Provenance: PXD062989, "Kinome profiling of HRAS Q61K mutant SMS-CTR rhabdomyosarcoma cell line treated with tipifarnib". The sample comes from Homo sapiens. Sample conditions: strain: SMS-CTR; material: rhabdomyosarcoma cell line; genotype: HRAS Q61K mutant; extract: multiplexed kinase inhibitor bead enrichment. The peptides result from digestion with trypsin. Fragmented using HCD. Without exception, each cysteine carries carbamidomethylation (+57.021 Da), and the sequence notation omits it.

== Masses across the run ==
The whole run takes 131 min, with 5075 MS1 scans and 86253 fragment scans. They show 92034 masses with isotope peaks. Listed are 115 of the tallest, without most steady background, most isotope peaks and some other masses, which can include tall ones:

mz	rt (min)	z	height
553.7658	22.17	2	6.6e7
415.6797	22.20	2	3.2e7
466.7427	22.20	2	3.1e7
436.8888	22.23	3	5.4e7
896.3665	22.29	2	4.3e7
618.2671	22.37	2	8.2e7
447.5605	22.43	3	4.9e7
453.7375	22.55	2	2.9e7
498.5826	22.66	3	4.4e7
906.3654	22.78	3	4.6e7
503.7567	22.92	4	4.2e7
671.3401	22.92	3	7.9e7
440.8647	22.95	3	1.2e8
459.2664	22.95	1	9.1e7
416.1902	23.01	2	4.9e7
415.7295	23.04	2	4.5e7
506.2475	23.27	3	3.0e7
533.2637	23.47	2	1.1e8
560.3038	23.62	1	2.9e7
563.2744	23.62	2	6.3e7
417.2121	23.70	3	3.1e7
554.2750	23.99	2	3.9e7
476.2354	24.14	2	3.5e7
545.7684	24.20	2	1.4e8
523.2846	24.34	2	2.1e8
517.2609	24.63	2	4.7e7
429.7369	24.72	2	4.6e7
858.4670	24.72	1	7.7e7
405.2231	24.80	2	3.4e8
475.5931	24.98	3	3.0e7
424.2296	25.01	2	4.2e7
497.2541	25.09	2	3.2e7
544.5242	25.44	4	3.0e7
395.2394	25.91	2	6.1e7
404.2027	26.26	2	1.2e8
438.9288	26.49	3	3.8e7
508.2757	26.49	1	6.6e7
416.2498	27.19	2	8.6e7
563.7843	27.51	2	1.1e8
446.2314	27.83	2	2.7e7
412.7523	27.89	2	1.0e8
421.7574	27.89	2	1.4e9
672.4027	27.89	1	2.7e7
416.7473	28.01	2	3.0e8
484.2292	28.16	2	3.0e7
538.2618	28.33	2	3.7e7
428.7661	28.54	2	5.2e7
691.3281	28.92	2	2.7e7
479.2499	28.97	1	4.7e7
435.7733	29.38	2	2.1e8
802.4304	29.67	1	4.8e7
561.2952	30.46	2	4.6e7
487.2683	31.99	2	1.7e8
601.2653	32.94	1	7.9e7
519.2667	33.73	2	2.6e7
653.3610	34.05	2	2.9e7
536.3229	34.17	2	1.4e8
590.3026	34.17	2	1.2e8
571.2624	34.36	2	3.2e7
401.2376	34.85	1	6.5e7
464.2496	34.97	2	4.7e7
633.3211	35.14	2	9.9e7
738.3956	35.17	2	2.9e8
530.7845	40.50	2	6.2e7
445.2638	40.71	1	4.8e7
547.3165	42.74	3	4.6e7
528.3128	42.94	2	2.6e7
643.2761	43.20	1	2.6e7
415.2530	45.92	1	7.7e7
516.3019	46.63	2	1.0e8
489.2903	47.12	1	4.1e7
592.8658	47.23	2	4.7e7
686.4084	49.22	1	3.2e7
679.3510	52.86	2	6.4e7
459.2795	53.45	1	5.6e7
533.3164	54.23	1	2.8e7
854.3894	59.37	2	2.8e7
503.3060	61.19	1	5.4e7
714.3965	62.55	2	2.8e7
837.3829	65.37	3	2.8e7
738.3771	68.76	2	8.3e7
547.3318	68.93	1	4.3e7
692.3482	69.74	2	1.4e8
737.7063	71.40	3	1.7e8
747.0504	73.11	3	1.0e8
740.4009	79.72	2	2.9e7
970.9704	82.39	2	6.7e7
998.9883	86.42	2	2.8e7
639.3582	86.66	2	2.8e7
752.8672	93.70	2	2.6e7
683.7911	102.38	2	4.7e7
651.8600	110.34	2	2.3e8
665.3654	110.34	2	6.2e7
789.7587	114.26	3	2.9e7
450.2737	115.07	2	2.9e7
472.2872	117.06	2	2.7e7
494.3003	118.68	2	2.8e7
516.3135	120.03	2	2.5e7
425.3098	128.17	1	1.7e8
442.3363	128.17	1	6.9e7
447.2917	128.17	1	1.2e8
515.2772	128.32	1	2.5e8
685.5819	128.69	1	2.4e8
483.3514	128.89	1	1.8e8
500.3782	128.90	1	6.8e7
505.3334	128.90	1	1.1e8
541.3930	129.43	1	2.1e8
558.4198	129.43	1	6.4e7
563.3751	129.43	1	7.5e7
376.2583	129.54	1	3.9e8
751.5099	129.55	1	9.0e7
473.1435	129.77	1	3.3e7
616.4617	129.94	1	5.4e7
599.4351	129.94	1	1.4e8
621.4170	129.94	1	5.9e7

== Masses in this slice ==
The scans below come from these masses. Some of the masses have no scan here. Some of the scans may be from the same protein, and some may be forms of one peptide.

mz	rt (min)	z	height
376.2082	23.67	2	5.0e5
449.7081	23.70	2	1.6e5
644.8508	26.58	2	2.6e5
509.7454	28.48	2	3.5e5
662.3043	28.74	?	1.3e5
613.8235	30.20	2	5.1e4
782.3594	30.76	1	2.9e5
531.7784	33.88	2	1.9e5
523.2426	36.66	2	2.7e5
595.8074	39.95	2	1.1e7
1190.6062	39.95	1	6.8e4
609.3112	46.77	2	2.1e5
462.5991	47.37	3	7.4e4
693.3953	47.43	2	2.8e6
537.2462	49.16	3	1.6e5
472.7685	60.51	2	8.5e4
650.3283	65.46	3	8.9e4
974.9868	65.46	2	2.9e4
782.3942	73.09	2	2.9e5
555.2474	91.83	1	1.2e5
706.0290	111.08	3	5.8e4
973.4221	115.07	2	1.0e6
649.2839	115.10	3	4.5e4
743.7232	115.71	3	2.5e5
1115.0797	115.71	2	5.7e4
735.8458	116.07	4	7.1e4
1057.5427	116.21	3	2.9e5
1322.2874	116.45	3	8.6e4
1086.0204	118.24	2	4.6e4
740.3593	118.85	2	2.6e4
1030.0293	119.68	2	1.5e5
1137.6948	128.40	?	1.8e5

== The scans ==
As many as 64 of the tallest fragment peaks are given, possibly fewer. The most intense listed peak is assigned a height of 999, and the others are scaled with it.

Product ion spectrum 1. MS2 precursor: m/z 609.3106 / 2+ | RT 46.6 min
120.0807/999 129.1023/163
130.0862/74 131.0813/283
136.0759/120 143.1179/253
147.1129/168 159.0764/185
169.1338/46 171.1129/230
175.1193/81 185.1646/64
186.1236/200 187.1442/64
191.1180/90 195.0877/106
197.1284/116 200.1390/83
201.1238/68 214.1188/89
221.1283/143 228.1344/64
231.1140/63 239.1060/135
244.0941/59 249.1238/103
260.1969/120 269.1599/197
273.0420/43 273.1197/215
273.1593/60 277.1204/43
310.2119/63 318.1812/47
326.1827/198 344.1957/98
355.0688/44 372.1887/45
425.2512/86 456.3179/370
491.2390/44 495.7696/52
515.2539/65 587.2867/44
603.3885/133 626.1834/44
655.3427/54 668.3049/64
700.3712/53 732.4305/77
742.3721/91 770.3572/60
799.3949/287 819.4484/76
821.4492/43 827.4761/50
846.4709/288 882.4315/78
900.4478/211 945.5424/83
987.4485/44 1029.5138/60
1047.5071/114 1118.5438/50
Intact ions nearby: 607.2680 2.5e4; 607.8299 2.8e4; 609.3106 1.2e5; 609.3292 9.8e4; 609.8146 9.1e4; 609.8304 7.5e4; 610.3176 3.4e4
Matched peaks: {"269.1599": "y2", "326.1827": "y3", "425.2512": "y4", "655.3427": "y6", "742.3721": "y7", "799.3949": "y8", "900.4478": "y9", "1047.5071": "y10", "1118.5438": "y11", "171.1129": "b2", "318.1812": "b3", "882.4315": "y9-H2O", "515.2539": "y10-H2O++", "143.1179": "a2", "120.0807": "immonium F"}
Top candidate: VAFTGSTEVGHL
Assignment confidence: firm
Could also be: nothing close
From: Aldehyde dehydrogenase X, mitochondrial (ALDH1B1, P30837)

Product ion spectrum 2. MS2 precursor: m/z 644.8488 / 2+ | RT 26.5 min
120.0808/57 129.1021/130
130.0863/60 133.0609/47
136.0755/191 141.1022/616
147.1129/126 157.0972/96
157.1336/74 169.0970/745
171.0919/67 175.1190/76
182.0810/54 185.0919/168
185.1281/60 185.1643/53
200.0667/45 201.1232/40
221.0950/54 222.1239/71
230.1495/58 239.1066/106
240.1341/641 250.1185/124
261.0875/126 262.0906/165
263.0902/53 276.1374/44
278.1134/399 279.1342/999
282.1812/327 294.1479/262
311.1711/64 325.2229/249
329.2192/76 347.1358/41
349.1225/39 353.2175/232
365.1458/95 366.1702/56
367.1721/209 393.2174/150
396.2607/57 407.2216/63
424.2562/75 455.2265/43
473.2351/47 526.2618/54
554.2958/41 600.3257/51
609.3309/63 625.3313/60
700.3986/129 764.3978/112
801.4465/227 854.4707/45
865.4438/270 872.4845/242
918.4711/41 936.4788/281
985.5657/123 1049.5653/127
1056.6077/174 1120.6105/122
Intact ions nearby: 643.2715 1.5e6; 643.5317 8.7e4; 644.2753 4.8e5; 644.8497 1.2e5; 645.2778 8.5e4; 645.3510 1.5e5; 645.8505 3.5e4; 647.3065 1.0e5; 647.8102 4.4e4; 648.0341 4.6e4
Matched peaks: {"147.1129": "y1", "294.1479": "y2", "393.2174": "y3", "764.3978": "y7", "865.4438": "y8", "936.4788": "y9", "1049.5653": "y10", "1120.6105": "y11", "609.3309": "y12++", "169.0970": "b2", "240.1341": "b3", "353.2175": "b4", "424.2562": "b5", "129.1021": "y1-H2O", "130.0863": "y1-NH3", "230.1495": "y2-CH4SO", "276.1374": "y2-H2O", "329.2192": "y3-CH4SO", "700.3986": "y7-CH4SO", "801.4465": "y8-CH4SO", "872.4845": "y9-CH4SO", "918.4711": "y9-H2O", "985.5657": "y10-CH4SO", "1056.6077": "y11-CH4SO", "600.3257": "y12-H2O++", "222.1239": "b3-H2O", "141.1022": "a2", "325.2229": "a4", "396.2607": "a5", "157.1336": "int AL-CO", "185.1281": "int AL", "201.1232": "int TV", "282.1812": "int PAL"}
Top candidate: APALATGNTVVM[Oxidation]K
Assignment confidence: firm
Could also be: nothing close
From: Aldehyde dehydrogenase X, mitochondrial (ALDH1B1, P30837)

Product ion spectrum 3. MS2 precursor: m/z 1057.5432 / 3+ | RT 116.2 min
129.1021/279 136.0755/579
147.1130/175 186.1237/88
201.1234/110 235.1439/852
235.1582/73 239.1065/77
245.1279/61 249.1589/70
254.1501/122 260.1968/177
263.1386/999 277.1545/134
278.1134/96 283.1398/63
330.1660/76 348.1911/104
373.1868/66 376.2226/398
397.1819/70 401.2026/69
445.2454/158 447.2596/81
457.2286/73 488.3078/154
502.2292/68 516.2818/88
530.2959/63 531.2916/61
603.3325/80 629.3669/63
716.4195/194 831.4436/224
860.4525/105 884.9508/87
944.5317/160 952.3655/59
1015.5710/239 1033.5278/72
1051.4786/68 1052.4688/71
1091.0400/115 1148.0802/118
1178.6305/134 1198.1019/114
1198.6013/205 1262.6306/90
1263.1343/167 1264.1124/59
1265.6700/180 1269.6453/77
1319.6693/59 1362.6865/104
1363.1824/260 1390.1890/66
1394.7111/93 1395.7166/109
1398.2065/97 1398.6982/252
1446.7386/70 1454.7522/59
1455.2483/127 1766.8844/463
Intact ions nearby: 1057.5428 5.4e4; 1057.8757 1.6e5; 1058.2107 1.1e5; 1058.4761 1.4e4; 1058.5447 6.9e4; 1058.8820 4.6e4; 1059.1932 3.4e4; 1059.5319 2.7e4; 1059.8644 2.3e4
Matched peaks: {"147.1130": "y1", "260.1968": "y2", "488.3078": "y4", "603.3325": "y5", "716.4195": "y6", "831.4436": "y7", "944.5317": "y8", "1015.5710": "y9", "1178.6305": "y10", "1265.6700": "y11", "1394.7111": "y12", "1766.8844": "y15", "1033.5278": "y18++", "1091.0400": "y19++", "1198.1019": "y21++", "1262.6306": "y22++", "1362.6865": "y24++", "1398.2065": "y25++", "1454.7522": "y26++", "263.1386": "b2", "376.2226": "b3", "447.2596": "b4", "129.1021": "y1-H2O", "245.1279": "b2-H2O", "516.2818": "b5-H2O", "629.3669": "b6-H2O", "235.1439": "a2", "186.1237": "int GK", "201.1234": "int SL", "249.1589": "int YL-CO", "277.1545": "int YL", "330.1660": "int SLE", "348.1911": "int YLA", "373.1868": "int PFQ", "401.2026": "int ASLE", "457.2286": "int LDLD", "502.2292": "int PFQE", "136.0755": "immonium Y", "1198.6013": "y21++ iso1", "1263.1343": "y22++ iso1", "1363.1824": "y24++ iso1", "1395.7166": "y12 iso1", "1398.6982": "y25++ iso1", "1455.2483": "y26++ iso1"}
Top candidate: VYLASLETLDNGKPFQESYALDLDEVIK
Assignment confidence: firm
Could also be: nothing close
From: Aldehyde dehydrogenase X, mitochondrial (ALDH1B1, P30837)

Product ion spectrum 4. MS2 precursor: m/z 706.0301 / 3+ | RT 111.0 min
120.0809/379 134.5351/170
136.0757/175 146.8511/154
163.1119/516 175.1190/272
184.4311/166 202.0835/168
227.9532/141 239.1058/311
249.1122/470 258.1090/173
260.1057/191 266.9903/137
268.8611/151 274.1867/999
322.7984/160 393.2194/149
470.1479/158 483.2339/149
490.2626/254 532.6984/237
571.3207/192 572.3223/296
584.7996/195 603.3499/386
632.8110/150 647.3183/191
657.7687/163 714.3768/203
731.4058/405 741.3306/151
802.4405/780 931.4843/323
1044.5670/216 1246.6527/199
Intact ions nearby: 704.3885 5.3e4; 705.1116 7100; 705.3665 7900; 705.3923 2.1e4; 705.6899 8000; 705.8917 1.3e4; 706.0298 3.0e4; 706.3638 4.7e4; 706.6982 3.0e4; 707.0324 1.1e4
Matched peaks: {"175.1190": "y1", "274.1867": "y2", "490.2626": "y4", "603.3499": "y5", "731.4058": "y6", "802.4405": "y7", "931.4843": "y8", "1044.5670": "y9", "260.1057": "b2", "714.3768": "y6-NH3", "483.2339": "b4-H2O", "741.3306": "b6-NH3", "202.0835": "int SN", "258.1090": "int QE"}
Top candidate: QMIQEQISNLEAQITDVR
Assignment confidence: firm
Could also be: nothing close
From: Keratin, type I cytoskeletal 9 (KRT9, P35527) (or a close relative), a common contaminant

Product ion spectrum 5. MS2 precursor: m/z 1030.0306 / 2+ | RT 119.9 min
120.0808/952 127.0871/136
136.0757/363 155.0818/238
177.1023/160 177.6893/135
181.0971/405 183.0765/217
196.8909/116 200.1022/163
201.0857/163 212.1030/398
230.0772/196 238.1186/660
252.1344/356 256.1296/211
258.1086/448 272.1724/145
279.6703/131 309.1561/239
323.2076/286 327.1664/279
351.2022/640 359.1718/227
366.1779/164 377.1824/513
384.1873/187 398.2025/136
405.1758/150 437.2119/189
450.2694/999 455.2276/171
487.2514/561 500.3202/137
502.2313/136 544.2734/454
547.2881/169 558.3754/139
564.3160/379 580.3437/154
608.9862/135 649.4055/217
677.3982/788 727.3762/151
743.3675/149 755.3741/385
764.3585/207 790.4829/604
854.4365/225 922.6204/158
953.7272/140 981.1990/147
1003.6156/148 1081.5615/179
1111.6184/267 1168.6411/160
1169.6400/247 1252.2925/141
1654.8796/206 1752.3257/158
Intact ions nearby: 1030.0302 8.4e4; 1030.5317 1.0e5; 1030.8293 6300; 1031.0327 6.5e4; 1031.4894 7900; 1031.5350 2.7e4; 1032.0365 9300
Matched peaks: {"487.2514": "y6", "544.2734": "y7", "764.3585": "y9", "1654.8796": "y18", "201.0857": "b2", "258.1086": "b3", "405.1758": "b4", "502.2313": "b5", "755.3741": "b8", "854.4365": "b9", "1081.5615": "b11", "200.1022": "y3-H2O", "183.0765": "b2-H2O", "377.1824": "a4", "727.3762": "a8", "238.1186": "int GPT-H2O", "252.1344": "int PPG", "256.1296": "int GPT", "327.1664": "int GPTA", "351.2022": "int PPGV", "398.2025": "int PTAGA", "450.2694": "int PPGVV", "564.3160": "int PPGVVN", "580.3437": "int PGVVNI", "120.0808": "immonium F", "136.0757": "immonium Y"}
Top candidate: EAGFPPGVVNIITGYGPTAGAA
Assignment confidence: good
Could also be: nothing close
From: Aldehyde dehydrogenase X, mitochondrial (ALDH1B1, P30837)

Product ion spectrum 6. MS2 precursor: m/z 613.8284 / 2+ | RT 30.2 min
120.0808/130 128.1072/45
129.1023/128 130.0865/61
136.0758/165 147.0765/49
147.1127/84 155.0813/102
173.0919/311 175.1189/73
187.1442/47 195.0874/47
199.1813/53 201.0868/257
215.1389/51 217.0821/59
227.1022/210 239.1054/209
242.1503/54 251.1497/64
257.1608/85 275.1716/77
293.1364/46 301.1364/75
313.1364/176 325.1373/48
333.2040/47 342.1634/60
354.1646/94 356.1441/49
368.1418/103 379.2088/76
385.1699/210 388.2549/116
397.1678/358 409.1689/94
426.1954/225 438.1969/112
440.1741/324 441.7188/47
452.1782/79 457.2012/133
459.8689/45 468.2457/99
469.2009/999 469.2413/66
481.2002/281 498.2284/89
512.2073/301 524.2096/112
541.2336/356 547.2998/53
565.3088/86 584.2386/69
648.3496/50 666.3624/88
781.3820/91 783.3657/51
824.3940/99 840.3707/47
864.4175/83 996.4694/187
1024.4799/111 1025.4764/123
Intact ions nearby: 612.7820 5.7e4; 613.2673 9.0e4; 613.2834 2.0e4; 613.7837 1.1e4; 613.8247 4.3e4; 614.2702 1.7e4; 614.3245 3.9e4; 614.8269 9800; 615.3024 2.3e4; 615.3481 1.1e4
Matched peaks: -
Top candidate: unassigned

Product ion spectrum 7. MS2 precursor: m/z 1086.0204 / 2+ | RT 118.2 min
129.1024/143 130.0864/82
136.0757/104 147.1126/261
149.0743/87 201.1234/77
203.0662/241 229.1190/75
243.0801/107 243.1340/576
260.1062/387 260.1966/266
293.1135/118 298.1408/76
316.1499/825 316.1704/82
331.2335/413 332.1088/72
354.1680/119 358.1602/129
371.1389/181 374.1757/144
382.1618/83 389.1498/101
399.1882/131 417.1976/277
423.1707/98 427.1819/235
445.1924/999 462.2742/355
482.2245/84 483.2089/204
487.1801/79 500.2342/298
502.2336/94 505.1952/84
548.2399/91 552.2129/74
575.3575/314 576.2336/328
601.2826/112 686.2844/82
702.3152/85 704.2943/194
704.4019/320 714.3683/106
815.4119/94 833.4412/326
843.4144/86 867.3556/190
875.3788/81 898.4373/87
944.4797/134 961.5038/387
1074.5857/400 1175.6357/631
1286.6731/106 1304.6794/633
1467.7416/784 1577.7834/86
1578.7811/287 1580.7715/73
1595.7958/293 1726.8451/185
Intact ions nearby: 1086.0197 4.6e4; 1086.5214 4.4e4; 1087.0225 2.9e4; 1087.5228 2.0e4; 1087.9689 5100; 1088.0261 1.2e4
Matched peaks: {"147.1126": "y1", "260.1966": "y2", "331.2335": "y3", "462.2742": "y4", "575.3575": "y5", "704.4019": "y6", "833.4412": "y7", "961.5038": "y8", "1074.5857": "y9", "1175.6357": "y10", "1304.6794": "y11", "1467.7416": "y12", "1595.7958": "y13", "1726.8451": "y14", "203.0662": "b2", "316.1499": "b3", "445.1924": "b4", "576.2336": "b5", "704.2943": "b6", "867.3556": "b7", "129.1024": "y1-H2O", "130.0864": "y1-NH3", "944.4797": "y8-NH3", "1286.6731": "y11-H2O", "1577.7834": "y13-H2O", "1578.7811": "y13-NH3", "298.1408": "b3-H2O", "427.1819": "b4-H2O", "686.2844": "b6-H2O", "417.1976": "a4", "548.2399": "a5", "201.1234": "int DL-CO", "229.1190": "int DL", "243.1340": "int LE", "260.1062": "int MQ", "293.1135": "int YE", "316.1704": "int LMA", "358.1602": "int DLE", "371.1389": "int EMQ-H2O", "374.1757": "int LEM", "389.1498": "int EMQ", "423.1707": "int MQY", "500.2342": "int LQEE", "502.2336": "int LEMQ", "552.2129": "int EMQY", "136.0757": "immonium Y"}
Top candidate: SDLEMQYETLQEELMALK
Assignment confidence: firm
Could also be: nothing close
From: Keratin, type I cytoskeletal 9 (KRT9, P35527) (or a close relative), a common contaminant

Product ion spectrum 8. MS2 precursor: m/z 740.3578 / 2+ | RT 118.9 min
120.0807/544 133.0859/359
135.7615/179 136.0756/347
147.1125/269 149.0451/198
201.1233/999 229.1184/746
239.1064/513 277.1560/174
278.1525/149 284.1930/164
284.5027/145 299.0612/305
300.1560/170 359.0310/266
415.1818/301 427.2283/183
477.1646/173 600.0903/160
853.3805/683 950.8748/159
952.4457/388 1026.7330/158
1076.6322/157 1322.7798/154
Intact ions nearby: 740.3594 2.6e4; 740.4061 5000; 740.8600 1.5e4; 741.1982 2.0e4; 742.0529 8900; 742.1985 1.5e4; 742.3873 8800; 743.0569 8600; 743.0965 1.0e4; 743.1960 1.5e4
Matched peaks: {"147.1125": "y1", "278.1525": "y2", "853.3805": "y7", "952.4457": "y8", "229.1184": "b2", "300.1560": "b3", "415.1818": "b4", "201.1233": "a2", "477.1646": "int SEME"}
Top candidate: DLADLVSEMEVMK
Assignment confidence: firm
Could also be: nothing close
From: Fibroblast growth factor receptor 4 (FGFR4, P22455)

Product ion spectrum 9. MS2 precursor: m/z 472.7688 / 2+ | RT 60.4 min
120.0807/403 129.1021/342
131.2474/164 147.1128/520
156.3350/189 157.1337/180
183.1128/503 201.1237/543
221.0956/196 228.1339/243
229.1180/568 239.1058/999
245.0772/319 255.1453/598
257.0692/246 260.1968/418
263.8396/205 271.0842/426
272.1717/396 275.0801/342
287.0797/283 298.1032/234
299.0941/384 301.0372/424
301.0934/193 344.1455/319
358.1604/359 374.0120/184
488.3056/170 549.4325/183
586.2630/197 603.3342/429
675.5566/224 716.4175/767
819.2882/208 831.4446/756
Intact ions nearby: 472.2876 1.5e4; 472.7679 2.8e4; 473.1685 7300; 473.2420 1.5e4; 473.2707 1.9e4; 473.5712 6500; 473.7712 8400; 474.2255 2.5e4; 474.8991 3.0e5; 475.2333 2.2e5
Relative to scan 3, this peptide measures about 2226.08 Da lighter. Shared peaks include scan 3's y1, y2, y4, y5, y6 and y7.
Matched peaks: {"147.1128": "y1", "260.1968": "y2", "488.3056": "y4", "603.3342": "y5", "716.4175": "y6", "831.4446": "y7", "229.1180": "b2", "129.1021": "y1-H2O", "201.1237": "a2", "344.1455": "int DLD", "358.1604": "int LDE"}
Top candidate: LDLDEVIK
Assignment confidence: firm
Could also be: nothing close
From: Aldehyde dehydrogenase X, mitochondrial (ALDH1B1, P30837)

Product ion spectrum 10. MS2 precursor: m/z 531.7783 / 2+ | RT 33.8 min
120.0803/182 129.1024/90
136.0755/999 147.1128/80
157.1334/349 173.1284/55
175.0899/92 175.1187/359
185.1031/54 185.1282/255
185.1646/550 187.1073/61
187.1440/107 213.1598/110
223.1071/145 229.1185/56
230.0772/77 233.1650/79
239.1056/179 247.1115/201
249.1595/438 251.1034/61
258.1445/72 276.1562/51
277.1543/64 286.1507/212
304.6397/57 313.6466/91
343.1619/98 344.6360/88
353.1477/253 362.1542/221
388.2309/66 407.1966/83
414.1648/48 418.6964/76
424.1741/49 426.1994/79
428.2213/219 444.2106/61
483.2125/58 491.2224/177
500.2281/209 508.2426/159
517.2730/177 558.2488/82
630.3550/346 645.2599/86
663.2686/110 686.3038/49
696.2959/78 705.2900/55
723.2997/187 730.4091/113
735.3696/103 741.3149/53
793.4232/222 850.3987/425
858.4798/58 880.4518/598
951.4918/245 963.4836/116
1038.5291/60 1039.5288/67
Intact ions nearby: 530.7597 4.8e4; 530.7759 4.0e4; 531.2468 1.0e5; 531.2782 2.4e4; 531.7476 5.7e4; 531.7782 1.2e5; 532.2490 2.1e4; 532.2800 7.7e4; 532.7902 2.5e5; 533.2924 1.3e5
Matched peaks: {"147.1128": "y1", "276.1562": "y2", "407.1966": "y3", "508.2426": "y4", "735.3696": "y6", "850.3987": "y7", "963.4836": "y8", "213.1598": "b2", "129.1024": "y1-H2O", "258.1445": "y2-H2O", "491.2224": "y4-NH3", "185.1646": "a2"}
Top candidate: VLDNLTMEK
Assignment confidence: firm
Could also be: nothing close
From: Keratin, type I cytoskeletal 9 (KRT9, P35527) (or a close relative), a common contaminant

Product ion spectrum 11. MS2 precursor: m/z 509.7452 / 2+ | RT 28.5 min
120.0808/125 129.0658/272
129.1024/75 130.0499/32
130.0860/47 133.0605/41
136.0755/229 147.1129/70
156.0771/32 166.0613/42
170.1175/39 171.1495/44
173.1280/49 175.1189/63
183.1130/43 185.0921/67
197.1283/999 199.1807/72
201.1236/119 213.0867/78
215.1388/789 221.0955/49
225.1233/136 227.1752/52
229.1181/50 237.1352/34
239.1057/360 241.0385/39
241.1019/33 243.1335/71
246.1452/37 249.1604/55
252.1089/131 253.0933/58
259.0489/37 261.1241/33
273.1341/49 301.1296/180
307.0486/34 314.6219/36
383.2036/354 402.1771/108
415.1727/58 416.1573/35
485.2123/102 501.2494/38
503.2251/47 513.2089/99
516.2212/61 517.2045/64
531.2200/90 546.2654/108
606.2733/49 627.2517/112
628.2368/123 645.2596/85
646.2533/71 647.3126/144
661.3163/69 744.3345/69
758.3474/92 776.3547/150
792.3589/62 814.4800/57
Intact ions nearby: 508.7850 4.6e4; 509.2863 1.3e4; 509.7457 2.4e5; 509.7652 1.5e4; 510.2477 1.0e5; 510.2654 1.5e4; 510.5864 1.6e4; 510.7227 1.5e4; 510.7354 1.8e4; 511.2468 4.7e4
Matched peaks: {"246.1452": "y2", "383.2036": "y3", "546.2654": "y4", "647.3126": "y5", "776.3547": "y6", "243.1335": "b2", "229.1181": "y2-NH3", "758.3474": "y6-H2O", "225.1233": "b2-H2O", "215.1388": "a2", "402.1771": "int TYH", "415.1727": "int YHN", "516.2212": "int TYHN", "531.2200": "int ETYH", "136.0755": "immonium Y"}
Top candidate: EIETYHNL
Assignment confidence: firm
Could also be: nothing close
From: Keratin, type I cytoskeletal 9 (KRT9, P35527) (or a close relative), a common contaminant

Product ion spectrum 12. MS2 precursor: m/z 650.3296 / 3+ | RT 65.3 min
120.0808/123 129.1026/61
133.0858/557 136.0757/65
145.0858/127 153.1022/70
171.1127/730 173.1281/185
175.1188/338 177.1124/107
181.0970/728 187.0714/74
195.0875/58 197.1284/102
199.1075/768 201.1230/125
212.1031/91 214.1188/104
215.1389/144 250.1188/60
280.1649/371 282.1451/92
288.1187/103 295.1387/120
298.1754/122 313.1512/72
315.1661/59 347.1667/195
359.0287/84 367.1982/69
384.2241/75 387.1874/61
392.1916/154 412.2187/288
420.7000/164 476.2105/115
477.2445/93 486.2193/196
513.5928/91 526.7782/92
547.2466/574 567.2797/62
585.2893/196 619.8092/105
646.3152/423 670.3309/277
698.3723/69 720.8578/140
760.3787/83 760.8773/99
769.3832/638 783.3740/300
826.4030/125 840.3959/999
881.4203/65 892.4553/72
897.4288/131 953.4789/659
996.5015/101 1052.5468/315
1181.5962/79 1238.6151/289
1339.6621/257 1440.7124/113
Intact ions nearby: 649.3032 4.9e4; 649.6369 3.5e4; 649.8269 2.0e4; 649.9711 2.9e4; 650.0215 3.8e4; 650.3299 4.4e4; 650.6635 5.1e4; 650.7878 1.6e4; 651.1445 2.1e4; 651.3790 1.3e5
Matched peaks: {"175.1188": "y1", "347.1667": "y3", "476.2105": "y4", "547.2466": "y5", "646.3152": "y6", "783.3740": "y7", "392.1916": "y7++", "840.3959": "y8", "420.7000": "y8++", "953.4789": "y9", "477.2445": "y9++", "1052.5468": "y10", "526.7782": "y10++", "1181.5962": "y11", "1238.6151": "y12", "619.8092": "y12++", "1339.6621": "y13", "670.3309": "y13++", "1440.7124": "y14", "720.8578": "y14++", "769.3832": "y15++", "826.4030": "y16++", "199.1075": "b2", "298.1754": "b3", "412.2187": "b4", "897.4288": "b9", "996.5015": "b10", "760.3787": "y15-H2O++", "760.8773": "y15-NH3++", "181.0970": "b2-H2O", "280.1649": "b3-H2O", "171.1127": "a2", "384.2241": "a4", "173.1281": "int TV-CO", "187.0714": "int GE", "195.0875": "int GH", "201.1230": "int TV", "212.1031": "int NP", "214.1188": "int VN", "288.1187": "int TGE", "295.1387": "int NPT-H2O", "313.1512": "int NPT", "315.1661": "int TVN", "387.1874": "int TGEV", "486.2193": "int PTTGE", "585.2893": "int PTTGEV"}
Top candidate: PTVNPTTGEVIGHVAEGDR
Assignment confidence: firm
Could also be: nothing close
From: Aldehyde dehydrogenase X, mitochondrial (ALDH1B1, P30837)

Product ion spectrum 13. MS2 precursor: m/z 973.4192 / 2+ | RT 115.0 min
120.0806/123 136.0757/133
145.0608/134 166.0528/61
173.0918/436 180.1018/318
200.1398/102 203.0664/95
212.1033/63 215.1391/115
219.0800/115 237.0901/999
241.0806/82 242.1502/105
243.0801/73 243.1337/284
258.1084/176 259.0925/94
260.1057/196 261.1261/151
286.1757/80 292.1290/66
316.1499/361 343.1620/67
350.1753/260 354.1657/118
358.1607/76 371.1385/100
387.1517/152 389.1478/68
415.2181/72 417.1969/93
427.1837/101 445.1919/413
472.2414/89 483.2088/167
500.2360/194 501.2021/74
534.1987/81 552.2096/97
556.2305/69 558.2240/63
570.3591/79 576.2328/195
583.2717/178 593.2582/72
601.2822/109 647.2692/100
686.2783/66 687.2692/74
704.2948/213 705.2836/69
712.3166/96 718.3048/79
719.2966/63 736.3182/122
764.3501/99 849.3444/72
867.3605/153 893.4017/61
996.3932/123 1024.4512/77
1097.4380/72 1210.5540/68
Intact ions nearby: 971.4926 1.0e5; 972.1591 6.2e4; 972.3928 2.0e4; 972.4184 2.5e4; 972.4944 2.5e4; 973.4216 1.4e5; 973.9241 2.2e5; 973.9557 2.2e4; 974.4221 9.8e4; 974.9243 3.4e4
Against scan 7, the neutral mass is about 225.20 Da lighter. Shared peaks include scan 7's b2, b3, b4, b5, b6 and b7. Moved by the same mass: scan 7's y8 to 736.3182 (y6 here).
Matched peaks: {"237.0901": "y2", "350.1753": "y3", "736.3182": "y6", "203.0664": "b2", "316.1499": "b3", "445.1919": "b4", "576.2328": "b5", "704.2948": "b6", "867.3605": "b7", "996.3932": "b8", "1097.4380": "b9", "173.0918": "y2-CH4SO", "219.0800": "y2-H2O", "286.1757": "y3-CH4SO", "415.2181": "y4-CH4SO", "718.3048": "y6-H2O", "719.2966": "y6-NH3", "427.1837": "b4-H2O", "558.2240": "b5-H2O", "686.2783": "b6-H2O", "687.2692": "b6-NH3", "849.3444": "b7-H2O", "417.1969": "a4", "215.1391": "int TL", "241.0806": "int EE-H2O", "242.1502": "int LQ", "243.1337": "int LE", "258.1084": "int QE", "259.0925": "int EE", "260.1057": "int MQ", "261.1261": "int LM[Oxidation]", "292.1290": "int QY", "358.1607": "int DLE", "371.1385": "int EMQ-H2O", "387.1517": "int QEE", "389.1478": "int EMQ", "472.2414": "int ETLQ", "500.2360": "int LQEE", "552.2096": "int EMQY", "136.0757": "immonium Y"}
Top candidate: SDLEMQYETLQEELM[Oxidation]A
Assignment confidence: firm
Could also be: nothing close
From: Keratin, type I cytoskeletal 9 (KRT9, P35527) (or a close relative), a common contaminant

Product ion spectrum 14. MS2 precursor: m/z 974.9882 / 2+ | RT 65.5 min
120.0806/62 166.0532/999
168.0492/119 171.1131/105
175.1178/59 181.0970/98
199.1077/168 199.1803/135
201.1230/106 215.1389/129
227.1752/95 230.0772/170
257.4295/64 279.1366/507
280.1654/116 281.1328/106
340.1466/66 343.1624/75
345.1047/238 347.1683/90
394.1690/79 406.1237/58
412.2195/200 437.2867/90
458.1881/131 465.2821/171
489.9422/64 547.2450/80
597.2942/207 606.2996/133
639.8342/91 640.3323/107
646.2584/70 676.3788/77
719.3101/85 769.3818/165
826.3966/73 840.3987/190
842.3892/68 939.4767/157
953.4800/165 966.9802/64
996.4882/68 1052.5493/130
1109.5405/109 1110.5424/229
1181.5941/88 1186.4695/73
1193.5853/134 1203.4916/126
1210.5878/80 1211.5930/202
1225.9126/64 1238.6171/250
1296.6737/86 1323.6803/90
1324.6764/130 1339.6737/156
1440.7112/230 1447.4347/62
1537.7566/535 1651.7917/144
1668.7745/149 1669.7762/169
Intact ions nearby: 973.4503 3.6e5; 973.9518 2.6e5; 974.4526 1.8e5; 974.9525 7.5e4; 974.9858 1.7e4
Same neutral mass as scan 12, at another charge and at about the same time. The peaks in common include scan 12's y9, y10, y11, y12, y13, y14, y15++ and y16++.
Matched peaks: {"175.1178": "y1", "347.1683": "y3", "547.2450": "y5", "840.3987": "y8", "953.4800": "y9", "1052.5493": "y10", "1181.5941": "y11", "1238.6171": "y12", "1339.6737": "y13", "1440.7112": "y14", "1537.7566": "y15", "769.3818": "y15++", "1651.7917": "y16", "826.3966": "y16++", "199.1077": "b2", "412.2195": "b4", "996.4882": "b10", "181.0970": "b2-H2O", "280.1654": "b3-H2O", "171.1131": "a2"}
Top candidate: PTVNPTTGEVIGHVAEGDR
Assignment confidence: firm
Could also be: nothing close
From: Aldehyde dehydrogenase X, mitochondrial (ALDH1B1, P30837)

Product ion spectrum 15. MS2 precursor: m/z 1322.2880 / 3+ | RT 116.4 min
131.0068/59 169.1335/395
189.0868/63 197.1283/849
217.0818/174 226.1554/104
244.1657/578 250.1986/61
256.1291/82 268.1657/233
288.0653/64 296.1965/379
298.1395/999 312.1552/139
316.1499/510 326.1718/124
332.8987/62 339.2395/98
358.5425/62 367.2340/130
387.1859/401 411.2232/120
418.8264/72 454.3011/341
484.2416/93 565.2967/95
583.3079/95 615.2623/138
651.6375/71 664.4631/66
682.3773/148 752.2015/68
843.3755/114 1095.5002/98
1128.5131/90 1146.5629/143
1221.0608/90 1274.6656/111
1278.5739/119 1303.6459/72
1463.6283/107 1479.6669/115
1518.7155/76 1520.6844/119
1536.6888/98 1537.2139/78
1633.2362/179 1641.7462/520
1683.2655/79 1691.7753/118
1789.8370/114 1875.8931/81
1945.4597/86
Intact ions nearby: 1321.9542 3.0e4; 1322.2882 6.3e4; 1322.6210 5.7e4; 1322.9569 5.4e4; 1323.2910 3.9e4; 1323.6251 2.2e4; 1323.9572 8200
Matched peaks: {"244.1657": "y2", "454.3011": "y4", "1146.5629": "y10", "1274.6656": "y11", "1518.7155": "y13", "1875.8931": "y16", "1641.7462": "y29++", "217.0818": "b2", "316.1499": "b3", "387.1859": "b4", "484.2416": "b5", "583.3079": "b6", "682.3773": "b7", "226.1554": "y2-H2O", "339.2395": "y3-H2O", "1633.2362": "y29-NH3++", "298.1395": "b3-H2O", "565.2967": "b6-H2O", "189.0868": "a2", "169.1335": "int PV-CO", "197.1283": "int PV", "268.1657": "int VAP", "296.1965": "int PVV", "312.1552": "int VPD", "326.1718": "int PDL", "367.2340": "int VAPV", "411.2232": "int VVPD", "615.2623": "int PDLSSD"}
Top candidate: DTVAPVVPDLSSDIDTSNFDDLEEDKGEEETFPIPK selected as M+1
Assignment confidence: good
Could also be: nothing close
From: Rho-associated protein kinase 1 (ROCK1, Q13464)

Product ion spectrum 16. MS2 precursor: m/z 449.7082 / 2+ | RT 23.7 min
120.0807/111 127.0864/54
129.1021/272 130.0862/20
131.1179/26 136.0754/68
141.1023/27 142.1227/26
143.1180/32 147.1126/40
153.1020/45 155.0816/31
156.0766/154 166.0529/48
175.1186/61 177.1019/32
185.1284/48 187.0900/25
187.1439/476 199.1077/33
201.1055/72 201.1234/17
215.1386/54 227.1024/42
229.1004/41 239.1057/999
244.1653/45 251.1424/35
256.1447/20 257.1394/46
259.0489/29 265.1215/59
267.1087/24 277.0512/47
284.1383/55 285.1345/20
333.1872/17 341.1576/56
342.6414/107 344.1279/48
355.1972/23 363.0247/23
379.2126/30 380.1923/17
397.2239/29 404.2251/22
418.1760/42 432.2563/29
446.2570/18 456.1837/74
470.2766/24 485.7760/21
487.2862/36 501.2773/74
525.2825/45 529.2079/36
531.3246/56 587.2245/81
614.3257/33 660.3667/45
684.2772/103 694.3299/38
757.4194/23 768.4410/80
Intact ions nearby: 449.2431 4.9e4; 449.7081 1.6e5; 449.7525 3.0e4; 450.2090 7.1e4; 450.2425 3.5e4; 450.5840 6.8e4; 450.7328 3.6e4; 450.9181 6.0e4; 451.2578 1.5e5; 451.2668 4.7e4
Matched peaks: {"156.0766": "y1", "284.1383": "y2", "341.1576": "y3", "456.1837": "y4", "587.2245": "y5", "684.2772": "y6", "342.6414": "y6++", "215.1386": "b2", "267.1087": "y2-NH3", "187.1439": "a2", "344.1279": "int PMD", "529.2079": "int PMDGQ"}
Top candidate: TIPMDGQH
Assignment confidence: firm
Could also be: nothing close
From: Aldehyde dehydrogenase X, mitochondrial (ALDH1B1, P30837)

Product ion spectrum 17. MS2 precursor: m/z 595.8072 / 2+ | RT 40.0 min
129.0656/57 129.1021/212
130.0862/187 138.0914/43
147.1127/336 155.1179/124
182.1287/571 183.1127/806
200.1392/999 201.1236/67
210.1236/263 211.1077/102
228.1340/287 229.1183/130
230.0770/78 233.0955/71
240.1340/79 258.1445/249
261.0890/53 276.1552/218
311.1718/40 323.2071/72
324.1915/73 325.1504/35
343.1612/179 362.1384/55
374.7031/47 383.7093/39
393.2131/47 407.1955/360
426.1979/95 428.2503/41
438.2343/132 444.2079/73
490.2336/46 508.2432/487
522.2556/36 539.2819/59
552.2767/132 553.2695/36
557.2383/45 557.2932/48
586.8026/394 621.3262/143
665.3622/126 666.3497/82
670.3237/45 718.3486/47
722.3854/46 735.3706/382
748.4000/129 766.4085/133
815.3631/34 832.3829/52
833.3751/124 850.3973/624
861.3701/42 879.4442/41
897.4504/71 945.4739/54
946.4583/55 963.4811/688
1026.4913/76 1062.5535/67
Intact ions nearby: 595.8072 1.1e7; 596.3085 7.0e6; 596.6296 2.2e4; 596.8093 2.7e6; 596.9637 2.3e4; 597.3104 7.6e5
Relative to scan 10, the neutral mass is about 128.06 Da heavier. The peaks in common include scan 10's y1, y2, y3, y4, y6, y7 and y8.
Matched peaks: {"147.1127": "y1", "276.1552": "y2", "407.1955": "y3", "508.2432": "y4", "621.3262": "y5", "735.3706": "y6", "850.3973": "y7", "963.4811": "y8", "1062.5535": "y9", "228.1340": "b2", "129.1021": "y1-H2O", "130.0862": "y1-NH3", "258.1445": "y2-H2O", "490.2336": "y4-H2O", "718.3486": "y6-NH3", "832.3829": "y7-H2O", "833.3751": "y7-NH3", "945.4739": "y8-H2O", "946.4583": "y8-NH3", "210.1236": "b2-H2O", "211.1077": "b2-NH3", "323.2071": "b3-H2O", "324.1915": "b3-NH3", "438.2343": "b4-H2O", "552.2767": "b5-H2O", "665.3622": "b6-H2O", "666.3497": "b6-NH3", "766.4085": "b7-H2O", "897.4504": "b8-H2O", "1026.4913": "b9-H2O", "200.1392": "a2", "586.8026": "parent-H2O++", "201.1236": "int LD-CO", "229.1183": "int LD", "230.0770": "int DN", "233.0955": "int TM", "261.0890": "int ME", "343.1612": "int LDN", "362.1384": "int TME", "444.2079": "int DNLT"}
Top candidate: QVLDNLTMEK
Assignment confidence: firm
Could also be: nothing close
From: Keratin, type I cytoskeletal 9 (KRT9, P35527) (or a close relative), a common contaminant

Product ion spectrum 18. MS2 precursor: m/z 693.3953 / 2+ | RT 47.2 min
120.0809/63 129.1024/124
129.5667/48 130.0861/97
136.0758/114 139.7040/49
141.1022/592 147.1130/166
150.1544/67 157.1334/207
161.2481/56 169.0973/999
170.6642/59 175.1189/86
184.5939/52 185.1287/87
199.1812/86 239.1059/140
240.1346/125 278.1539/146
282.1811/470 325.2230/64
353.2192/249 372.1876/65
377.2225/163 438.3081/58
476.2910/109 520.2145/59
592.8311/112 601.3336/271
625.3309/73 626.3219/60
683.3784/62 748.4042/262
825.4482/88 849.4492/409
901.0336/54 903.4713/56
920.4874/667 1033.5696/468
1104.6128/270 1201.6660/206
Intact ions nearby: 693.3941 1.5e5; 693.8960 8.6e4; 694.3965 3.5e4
Matched peaks: {"147.1130": "y1", "278.1539": "y2", "377.2225": "y3", "476.2910": "y4", "748.4042": "y7", "849.4492": "y8", "920.4874": "y9", "1033.5696": "y10", "1104.6128": "y11", "1201.6660": "y12", "601.3336": "y12++", "185.1287": "b2", "282.1811": "b3", "353.2192": "b4", "129.1024": "y1-H2O", "130.0861": "y1-NH3", "157.1334": "a2", "325.2230": "a4", "141.1022": "int AP-CO", "169.0973": "int AP", "240.1346": "int APA", "372.1876": "int GNTV"}
Top candidate: LAPALATGNTVVMK
Assignment confidence: firm
Could also be: nothing close
From: Aldehyde dehydrogenase X, mitochondrial (ALDH1B1, P30837)

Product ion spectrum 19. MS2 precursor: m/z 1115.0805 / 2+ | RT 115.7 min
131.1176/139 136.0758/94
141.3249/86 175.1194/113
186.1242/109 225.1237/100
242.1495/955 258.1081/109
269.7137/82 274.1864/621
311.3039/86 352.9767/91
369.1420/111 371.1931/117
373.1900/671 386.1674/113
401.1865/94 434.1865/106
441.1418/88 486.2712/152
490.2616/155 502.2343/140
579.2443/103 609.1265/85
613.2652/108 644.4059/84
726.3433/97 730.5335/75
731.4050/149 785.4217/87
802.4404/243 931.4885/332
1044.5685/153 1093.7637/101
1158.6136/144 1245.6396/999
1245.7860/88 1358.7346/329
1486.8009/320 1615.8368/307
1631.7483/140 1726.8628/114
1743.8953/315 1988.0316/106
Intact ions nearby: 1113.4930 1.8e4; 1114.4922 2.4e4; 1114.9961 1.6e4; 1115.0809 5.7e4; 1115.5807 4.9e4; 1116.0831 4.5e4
Relative to scan 4, this peptide measures about 113.08 Da heavier. Shared peaks include scan 4's y1, y2, y4, y6, y7, y8 and y9. Moved by the same mass: scan 4's b2 to 373.1900 (b3 here).
Matched peaks: {"175.1194": "y1", "274.1864": "y2", "490.2616": "y4", "731.4050": "y6", "802.4404": "y7", "931.4885": "y8", "1044.5685": "y9", "1158.6136": "y10", "1245.6396": "y11", "1358.7346": "y12", "1486.8009": "y13", "1615.8368": "y14", "1743.8953": "y15", "1988.0316": "y17", "242.1495": "b2", "373.1900": "b3", "486.2712": "b4", "785.4217": "y7-NH3", "1726.8628": "y15-NH3", "225.1237": "b2-NH3", "726.3433": "b6-NH3", "258.1081": "int QE", "371.1931": "int IQE", "386.1674": "int QEQ", "502.2343": "int MIQE"}
Top candidate: LQMIQEQISNLEAQITDVR
Assignment confidence: firm
Could also be: nothing close
From: Keratin, type I cytoskeletal 9 (KRT9, P35527) (or a close relative), a common contaminant

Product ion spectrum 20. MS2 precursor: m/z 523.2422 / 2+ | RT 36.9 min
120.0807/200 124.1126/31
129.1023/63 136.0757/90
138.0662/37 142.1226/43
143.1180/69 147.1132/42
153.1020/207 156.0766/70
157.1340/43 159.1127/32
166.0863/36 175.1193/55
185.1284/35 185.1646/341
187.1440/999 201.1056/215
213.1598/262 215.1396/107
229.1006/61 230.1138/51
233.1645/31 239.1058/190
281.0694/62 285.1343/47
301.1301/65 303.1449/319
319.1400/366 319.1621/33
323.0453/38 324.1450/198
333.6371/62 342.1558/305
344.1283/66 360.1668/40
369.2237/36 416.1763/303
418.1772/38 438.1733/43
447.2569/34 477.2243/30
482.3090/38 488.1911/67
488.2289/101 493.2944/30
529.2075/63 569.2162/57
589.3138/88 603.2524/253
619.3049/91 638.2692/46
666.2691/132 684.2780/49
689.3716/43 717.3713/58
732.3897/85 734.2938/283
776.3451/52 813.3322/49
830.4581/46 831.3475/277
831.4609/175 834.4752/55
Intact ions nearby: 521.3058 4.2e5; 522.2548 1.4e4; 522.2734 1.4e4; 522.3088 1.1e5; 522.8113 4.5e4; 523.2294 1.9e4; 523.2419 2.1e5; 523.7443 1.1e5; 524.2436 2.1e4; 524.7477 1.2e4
Compared with scan 16, this peptide measures about 147.07 Da heavier. Recurring here: that scan's b2. Moved by the same mass: scan 16's y1 to 303.1449 (y2 here), y3 to 488.2289 (y4 here), y4 to 603.2524 (y5 here), y5 to 734.2938 (y6 here), y6 to 831.3475 (y7 here).
Matched peaks: {"166.0863": "y1", "303.1449": "y2", "488.2289": "y4", "603.2524": "y5", "734.2938": "y6", "831.3475": "y7", "416.1763": "y7++", "215.1396": "b2", "285.1343": "y2-H2O", "813.3322": "y7-H2O", "187.1440": "a2", "344.1283": "int PMD", "438.1733": "int DGQH", "529.2075": "int PMDGQ", "666.2691": "int PMDGQH", "120.0807": "immonium F"}
Top candidate: TIPMDGQHF
Assignment confidence: firm
Could also be: nothing close
From: Aldehyde dehydrogenase X, mitochondrial (ALDH1B1, P30837)

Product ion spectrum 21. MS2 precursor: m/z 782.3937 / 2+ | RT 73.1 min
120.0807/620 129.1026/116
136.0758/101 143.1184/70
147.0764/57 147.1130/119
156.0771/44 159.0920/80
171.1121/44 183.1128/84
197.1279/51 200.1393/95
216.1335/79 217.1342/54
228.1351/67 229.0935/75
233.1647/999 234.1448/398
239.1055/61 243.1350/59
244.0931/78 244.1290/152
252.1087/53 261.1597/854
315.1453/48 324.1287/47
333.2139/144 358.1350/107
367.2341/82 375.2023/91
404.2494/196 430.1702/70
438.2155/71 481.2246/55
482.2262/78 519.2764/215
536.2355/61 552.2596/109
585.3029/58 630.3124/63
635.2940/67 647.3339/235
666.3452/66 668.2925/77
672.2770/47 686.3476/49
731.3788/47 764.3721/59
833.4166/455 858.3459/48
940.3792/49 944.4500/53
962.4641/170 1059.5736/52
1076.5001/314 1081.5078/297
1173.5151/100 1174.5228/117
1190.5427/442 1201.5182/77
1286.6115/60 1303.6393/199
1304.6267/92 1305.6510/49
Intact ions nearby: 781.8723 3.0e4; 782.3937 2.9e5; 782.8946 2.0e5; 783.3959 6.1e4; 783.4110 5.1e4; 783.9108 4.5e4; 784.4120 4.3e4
Matched peaks: {"147.1130": "y1", "234.1448": "y2", "333.2139": "y3", "404.2494": "y4", "519.2764": "y5", "647.3339": "y6", "833.4166": "y7", "962.4641": "y8", "1076.5001": "y9", "1190.5427": "y10", "1303.6393": "y11", "261.1597": "b2", "731.3788": "b6", "129.1026": "y1-H2O", "216.1335": "y2-H2O", "630.3124": "y6-NH3", "944.4500": "y8-H2O", "1173.5151": "y10-NH3", "1286.6115": "y11-NH3", "585.3029": "b5-NH3", "233.1647": "a2", "143.1184": "int AV-CO", "171.1121": "int AV", "200.1393": "int IN-CO", "228.1351": "int IN", "229.0935": "int NN", "244.0931": "int NE", "315.1453": "int WQ", "358.1350": "int NNE", "375.2023": "int FIN", "430.1702": "int NEW", "120.0807": "immonium F", "159.0920": "immonium W", "1174.5228": "y10-NH3 iso1"}
Top candidate: LFINNEWQDAVSK
Assignment confidence: firm
Could also be: nothing close
From: Aldehyde dehydrogenase X, mitochondrial (ALDH1B1, P30837)

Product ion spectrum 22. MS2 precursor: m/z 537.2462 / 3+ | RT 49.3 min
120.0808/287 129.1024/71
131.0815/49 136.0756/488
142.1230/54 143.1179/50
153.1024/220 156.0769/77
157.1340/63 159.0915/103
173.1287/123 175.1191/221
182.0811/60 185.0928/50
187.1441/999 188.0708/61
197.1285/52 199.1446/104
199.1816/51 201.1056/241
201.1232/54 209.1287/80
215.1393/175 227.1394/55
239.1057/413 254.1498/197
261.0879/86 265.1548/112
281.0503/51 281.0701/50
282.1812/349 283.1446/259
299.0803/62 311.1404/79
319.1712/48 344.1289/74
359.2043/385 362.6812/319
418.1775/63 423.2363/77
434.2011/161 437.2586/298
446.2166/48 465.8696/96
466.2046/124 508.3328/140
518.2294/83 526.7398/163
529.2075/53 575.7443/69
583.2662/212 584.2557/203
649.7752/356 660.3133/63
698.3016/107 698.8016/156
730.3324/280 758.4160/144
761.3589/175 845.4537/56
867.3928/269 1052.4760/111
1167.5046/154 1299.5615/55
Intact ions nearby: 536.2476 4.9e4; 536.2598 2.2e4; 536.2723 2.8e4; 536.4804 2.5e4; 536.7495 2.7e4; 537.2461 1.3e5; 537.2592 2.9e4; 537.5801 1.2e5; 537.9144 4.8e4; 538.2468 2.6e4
Against scan 20, the neutral mass is about 564.25 Da heavier. Recurring here: scan 20's b2. Shifted by that mass, divided by the ion's charge: that scan's y1 to 730.3324 (y5 here), y2 to 867.3928 (y6 here), y4 to 1052.4760 (y8 here), y5 to 1167.5046 (y9 here), y7++ to 698.3016 (y11++ here).
Matched peaks: {"175.1191": "y1", "423.2363": "y3", "583.2662": "y4", "730.3324": "y5", "867.3928": "y6", "434.2011": "y6++", "1052.4760": "y8", "526.7398": "y8++", "1167.5046": "y9", "584.2557": "y9++", "649.7752": "y10++", "698.3016": "y11++", "465.8696": "y11+++", "215.1393": "b2", "518.2294": "y8-NH3++", "575.7443": "y9-NH3++", "197.1285": "b2-H2O", "187.1441": "a2", "344.1289": "int PMD", "529.2075": "int PMDGQ", "120.0808": "immonium F", "466.2046": "y11+++ iso1", "698.8016": "y11++ iso1"}
Top candidate: TIPMDGQHFCFTR
Assignment confidence: firm
Could also be: nothing close
From: Aldehyde dehydrogenase X, mitochondrial (ALDH1B1, P30837)

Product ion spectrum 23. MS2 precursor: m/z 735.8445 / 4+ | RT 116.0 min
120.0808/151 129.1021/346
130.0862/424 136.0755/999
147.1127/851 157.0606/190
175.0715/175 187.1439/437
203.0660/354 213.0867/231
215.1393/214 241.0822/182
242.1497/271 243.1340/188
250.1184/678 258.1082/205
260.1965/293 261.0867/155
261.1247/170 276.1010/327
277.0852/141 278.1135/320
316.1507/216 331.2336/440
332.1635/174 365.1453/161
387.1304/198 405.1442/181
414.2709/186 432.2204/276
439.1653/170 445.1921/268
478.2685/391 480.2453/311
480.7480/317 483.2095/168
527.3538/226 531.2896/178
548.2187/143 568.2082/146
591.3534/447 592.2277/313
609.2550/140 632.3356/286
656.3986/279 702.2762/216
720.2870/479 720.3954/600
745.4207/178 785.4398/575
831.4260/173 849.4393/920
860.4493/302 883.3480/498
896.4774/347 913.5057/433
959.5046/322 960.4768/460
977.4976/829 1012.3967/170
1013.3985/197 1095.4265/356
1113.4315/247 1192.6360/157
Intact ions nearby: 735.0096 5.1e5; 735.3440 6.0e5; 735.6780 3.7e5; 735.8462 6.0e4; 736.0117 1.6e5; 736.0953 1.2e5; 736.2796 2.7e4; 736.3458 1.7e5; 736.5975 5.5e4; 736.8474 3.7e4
Matched peaks: {"147.1127": "y1", "432.2204": "y4", "531.2896": "y5", "632.3356": "y6", "745.4207": "y7", "860.4493": "y8", "278.1135": "b2", "365.1453": "b3", "129.1021": "y1-H2O", "130.0862": "y1-NH3", "960.4768": "y17-H2O++", "261.0867": "b2-NH3", "250.1184": "a2", "445.1921": "int TIDD", "136.0755": "immonium Y"}
Top candidate: NYSPYYNTIDDLKDQIVDLTVGNNK with a calcium ion in place of two protons (+37.947 Da); the site is not settled
Assignment confidence: tentative
Could also be: nothing close
From: Keratin, type I cytoskeletal 9 (KRT9, P35527) (or a close relative), a common contaminant, if the peptide is right

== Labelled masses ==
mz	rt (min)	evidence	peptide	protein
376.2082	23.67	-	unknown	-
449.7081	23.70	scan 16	TIPMDGQH	ALDH1B1
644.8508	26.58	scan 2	APALATGNTVVM[Oxidation]K	ALDH1B1
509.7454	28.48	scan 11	EIETYHNL	KRT9 (or a close relative), a contaminant
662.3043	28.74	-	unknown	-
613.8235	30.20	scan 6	unknown	-
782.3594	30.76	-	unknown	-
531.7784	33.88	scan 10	VLDNLTMEK	KRT9 (or a close relative), a contaminant
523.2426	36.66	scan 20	TIPMDGQHF	ALDH1B1
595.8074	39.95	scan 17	QVLDNLTMEK	KRT9 (or a close relative), a contaminant
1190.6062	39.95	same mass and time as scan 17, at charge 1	QVLDNLTMEK	KRT9 (or a close relative), a contaminant
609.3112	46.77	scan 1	VAFTGSTEVGHL	ALDH1B1
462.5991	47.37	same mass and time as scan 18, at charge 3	LAPALATGNTVVMK	ALDH1B1
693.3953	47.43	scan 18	LAPALATGNTVVMK	ALDH1B1
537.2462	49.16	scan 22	TIPMDGQHFCFTR	ALDH1B1
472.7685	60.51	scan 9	LDLDEVIK	ALDH1B1
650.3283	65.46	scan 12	PTVNPTTGEVIGHVAEGDR	ALDH1B1
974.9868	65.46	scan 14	PTVNPTTGEVIGHVAEGDR	ALDH1B1
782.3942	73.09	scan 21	LFINNEWQDAVSK	ALDH1B1
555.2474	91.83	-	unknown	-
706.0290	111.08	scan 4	QMIQEQISNLEAQITDVR	KRT9 (or a close relative), a contaminant
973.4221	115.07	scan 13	SDLEMQYETLQEELM[Oxidation]A	KRT9 (or a close relative), a contaminant
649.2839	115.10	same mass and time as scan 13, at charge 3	SDLEMQYETLQEELM[Oxidation]A	KRT9 (or a close relative), a contaminant
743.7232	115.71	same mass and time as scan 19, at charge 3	LQMIQEQISNLEAQITDVR	KRT9 (or a close relative), a contaminant
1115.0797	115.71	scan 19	LQMIQEQISNLEAQITDVR	KRT9 (or a close relative), a contaminant
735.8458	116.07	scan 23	NYSPYYNTIDDLKDQIVDLTVGNNK, carrying a calcium ion in place of two protons (+37.947 Da) at an undetermined site (only a guess)	KRT9 (or a close relative), a contaminant, if the peptide is right
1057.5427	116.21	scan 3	VYLASLETLDNGKPFQESYALDLDEVIK	ALDH1B1
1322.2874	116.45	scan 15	DTVAPVVPDLSSDIDTSNFDDLEEDKGEEETFPIPK selected as M+1	ROCK1
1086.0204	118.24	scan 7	SDLEMQYETLQEELMALK	KRT9 (or a close relative), a contaminant
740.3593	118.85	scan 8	DLADLVSEMEVMK	FGFR4
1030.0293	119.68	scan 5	EAGFPPGVVNIITGYGPTAGAA	ALDH1B1
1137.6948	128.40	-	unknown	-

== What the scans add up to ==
- Scans 1, 2, 3, 5, 9, 12, 14, 16, 18, 20, 21 and 22: 11 peptides of Aldehyde dehydrogenase X, mitochondrial (ALDH1B1, P30837). These scans cover residues 39-51, 55-73, 117-144, 160-172, 196-209, 227-248 and 258-269 of its 517 residues.
- Scans 4, 7, 10, 11, 13, 17 and 19: 7 peptides of Keratin, type I cytoskeletal 9 (KRT9, P35527), a common contaminant. These scans cover residues 262-289, 409-427 and 450-457 of its 623 residues. Scan 23 may belong here too.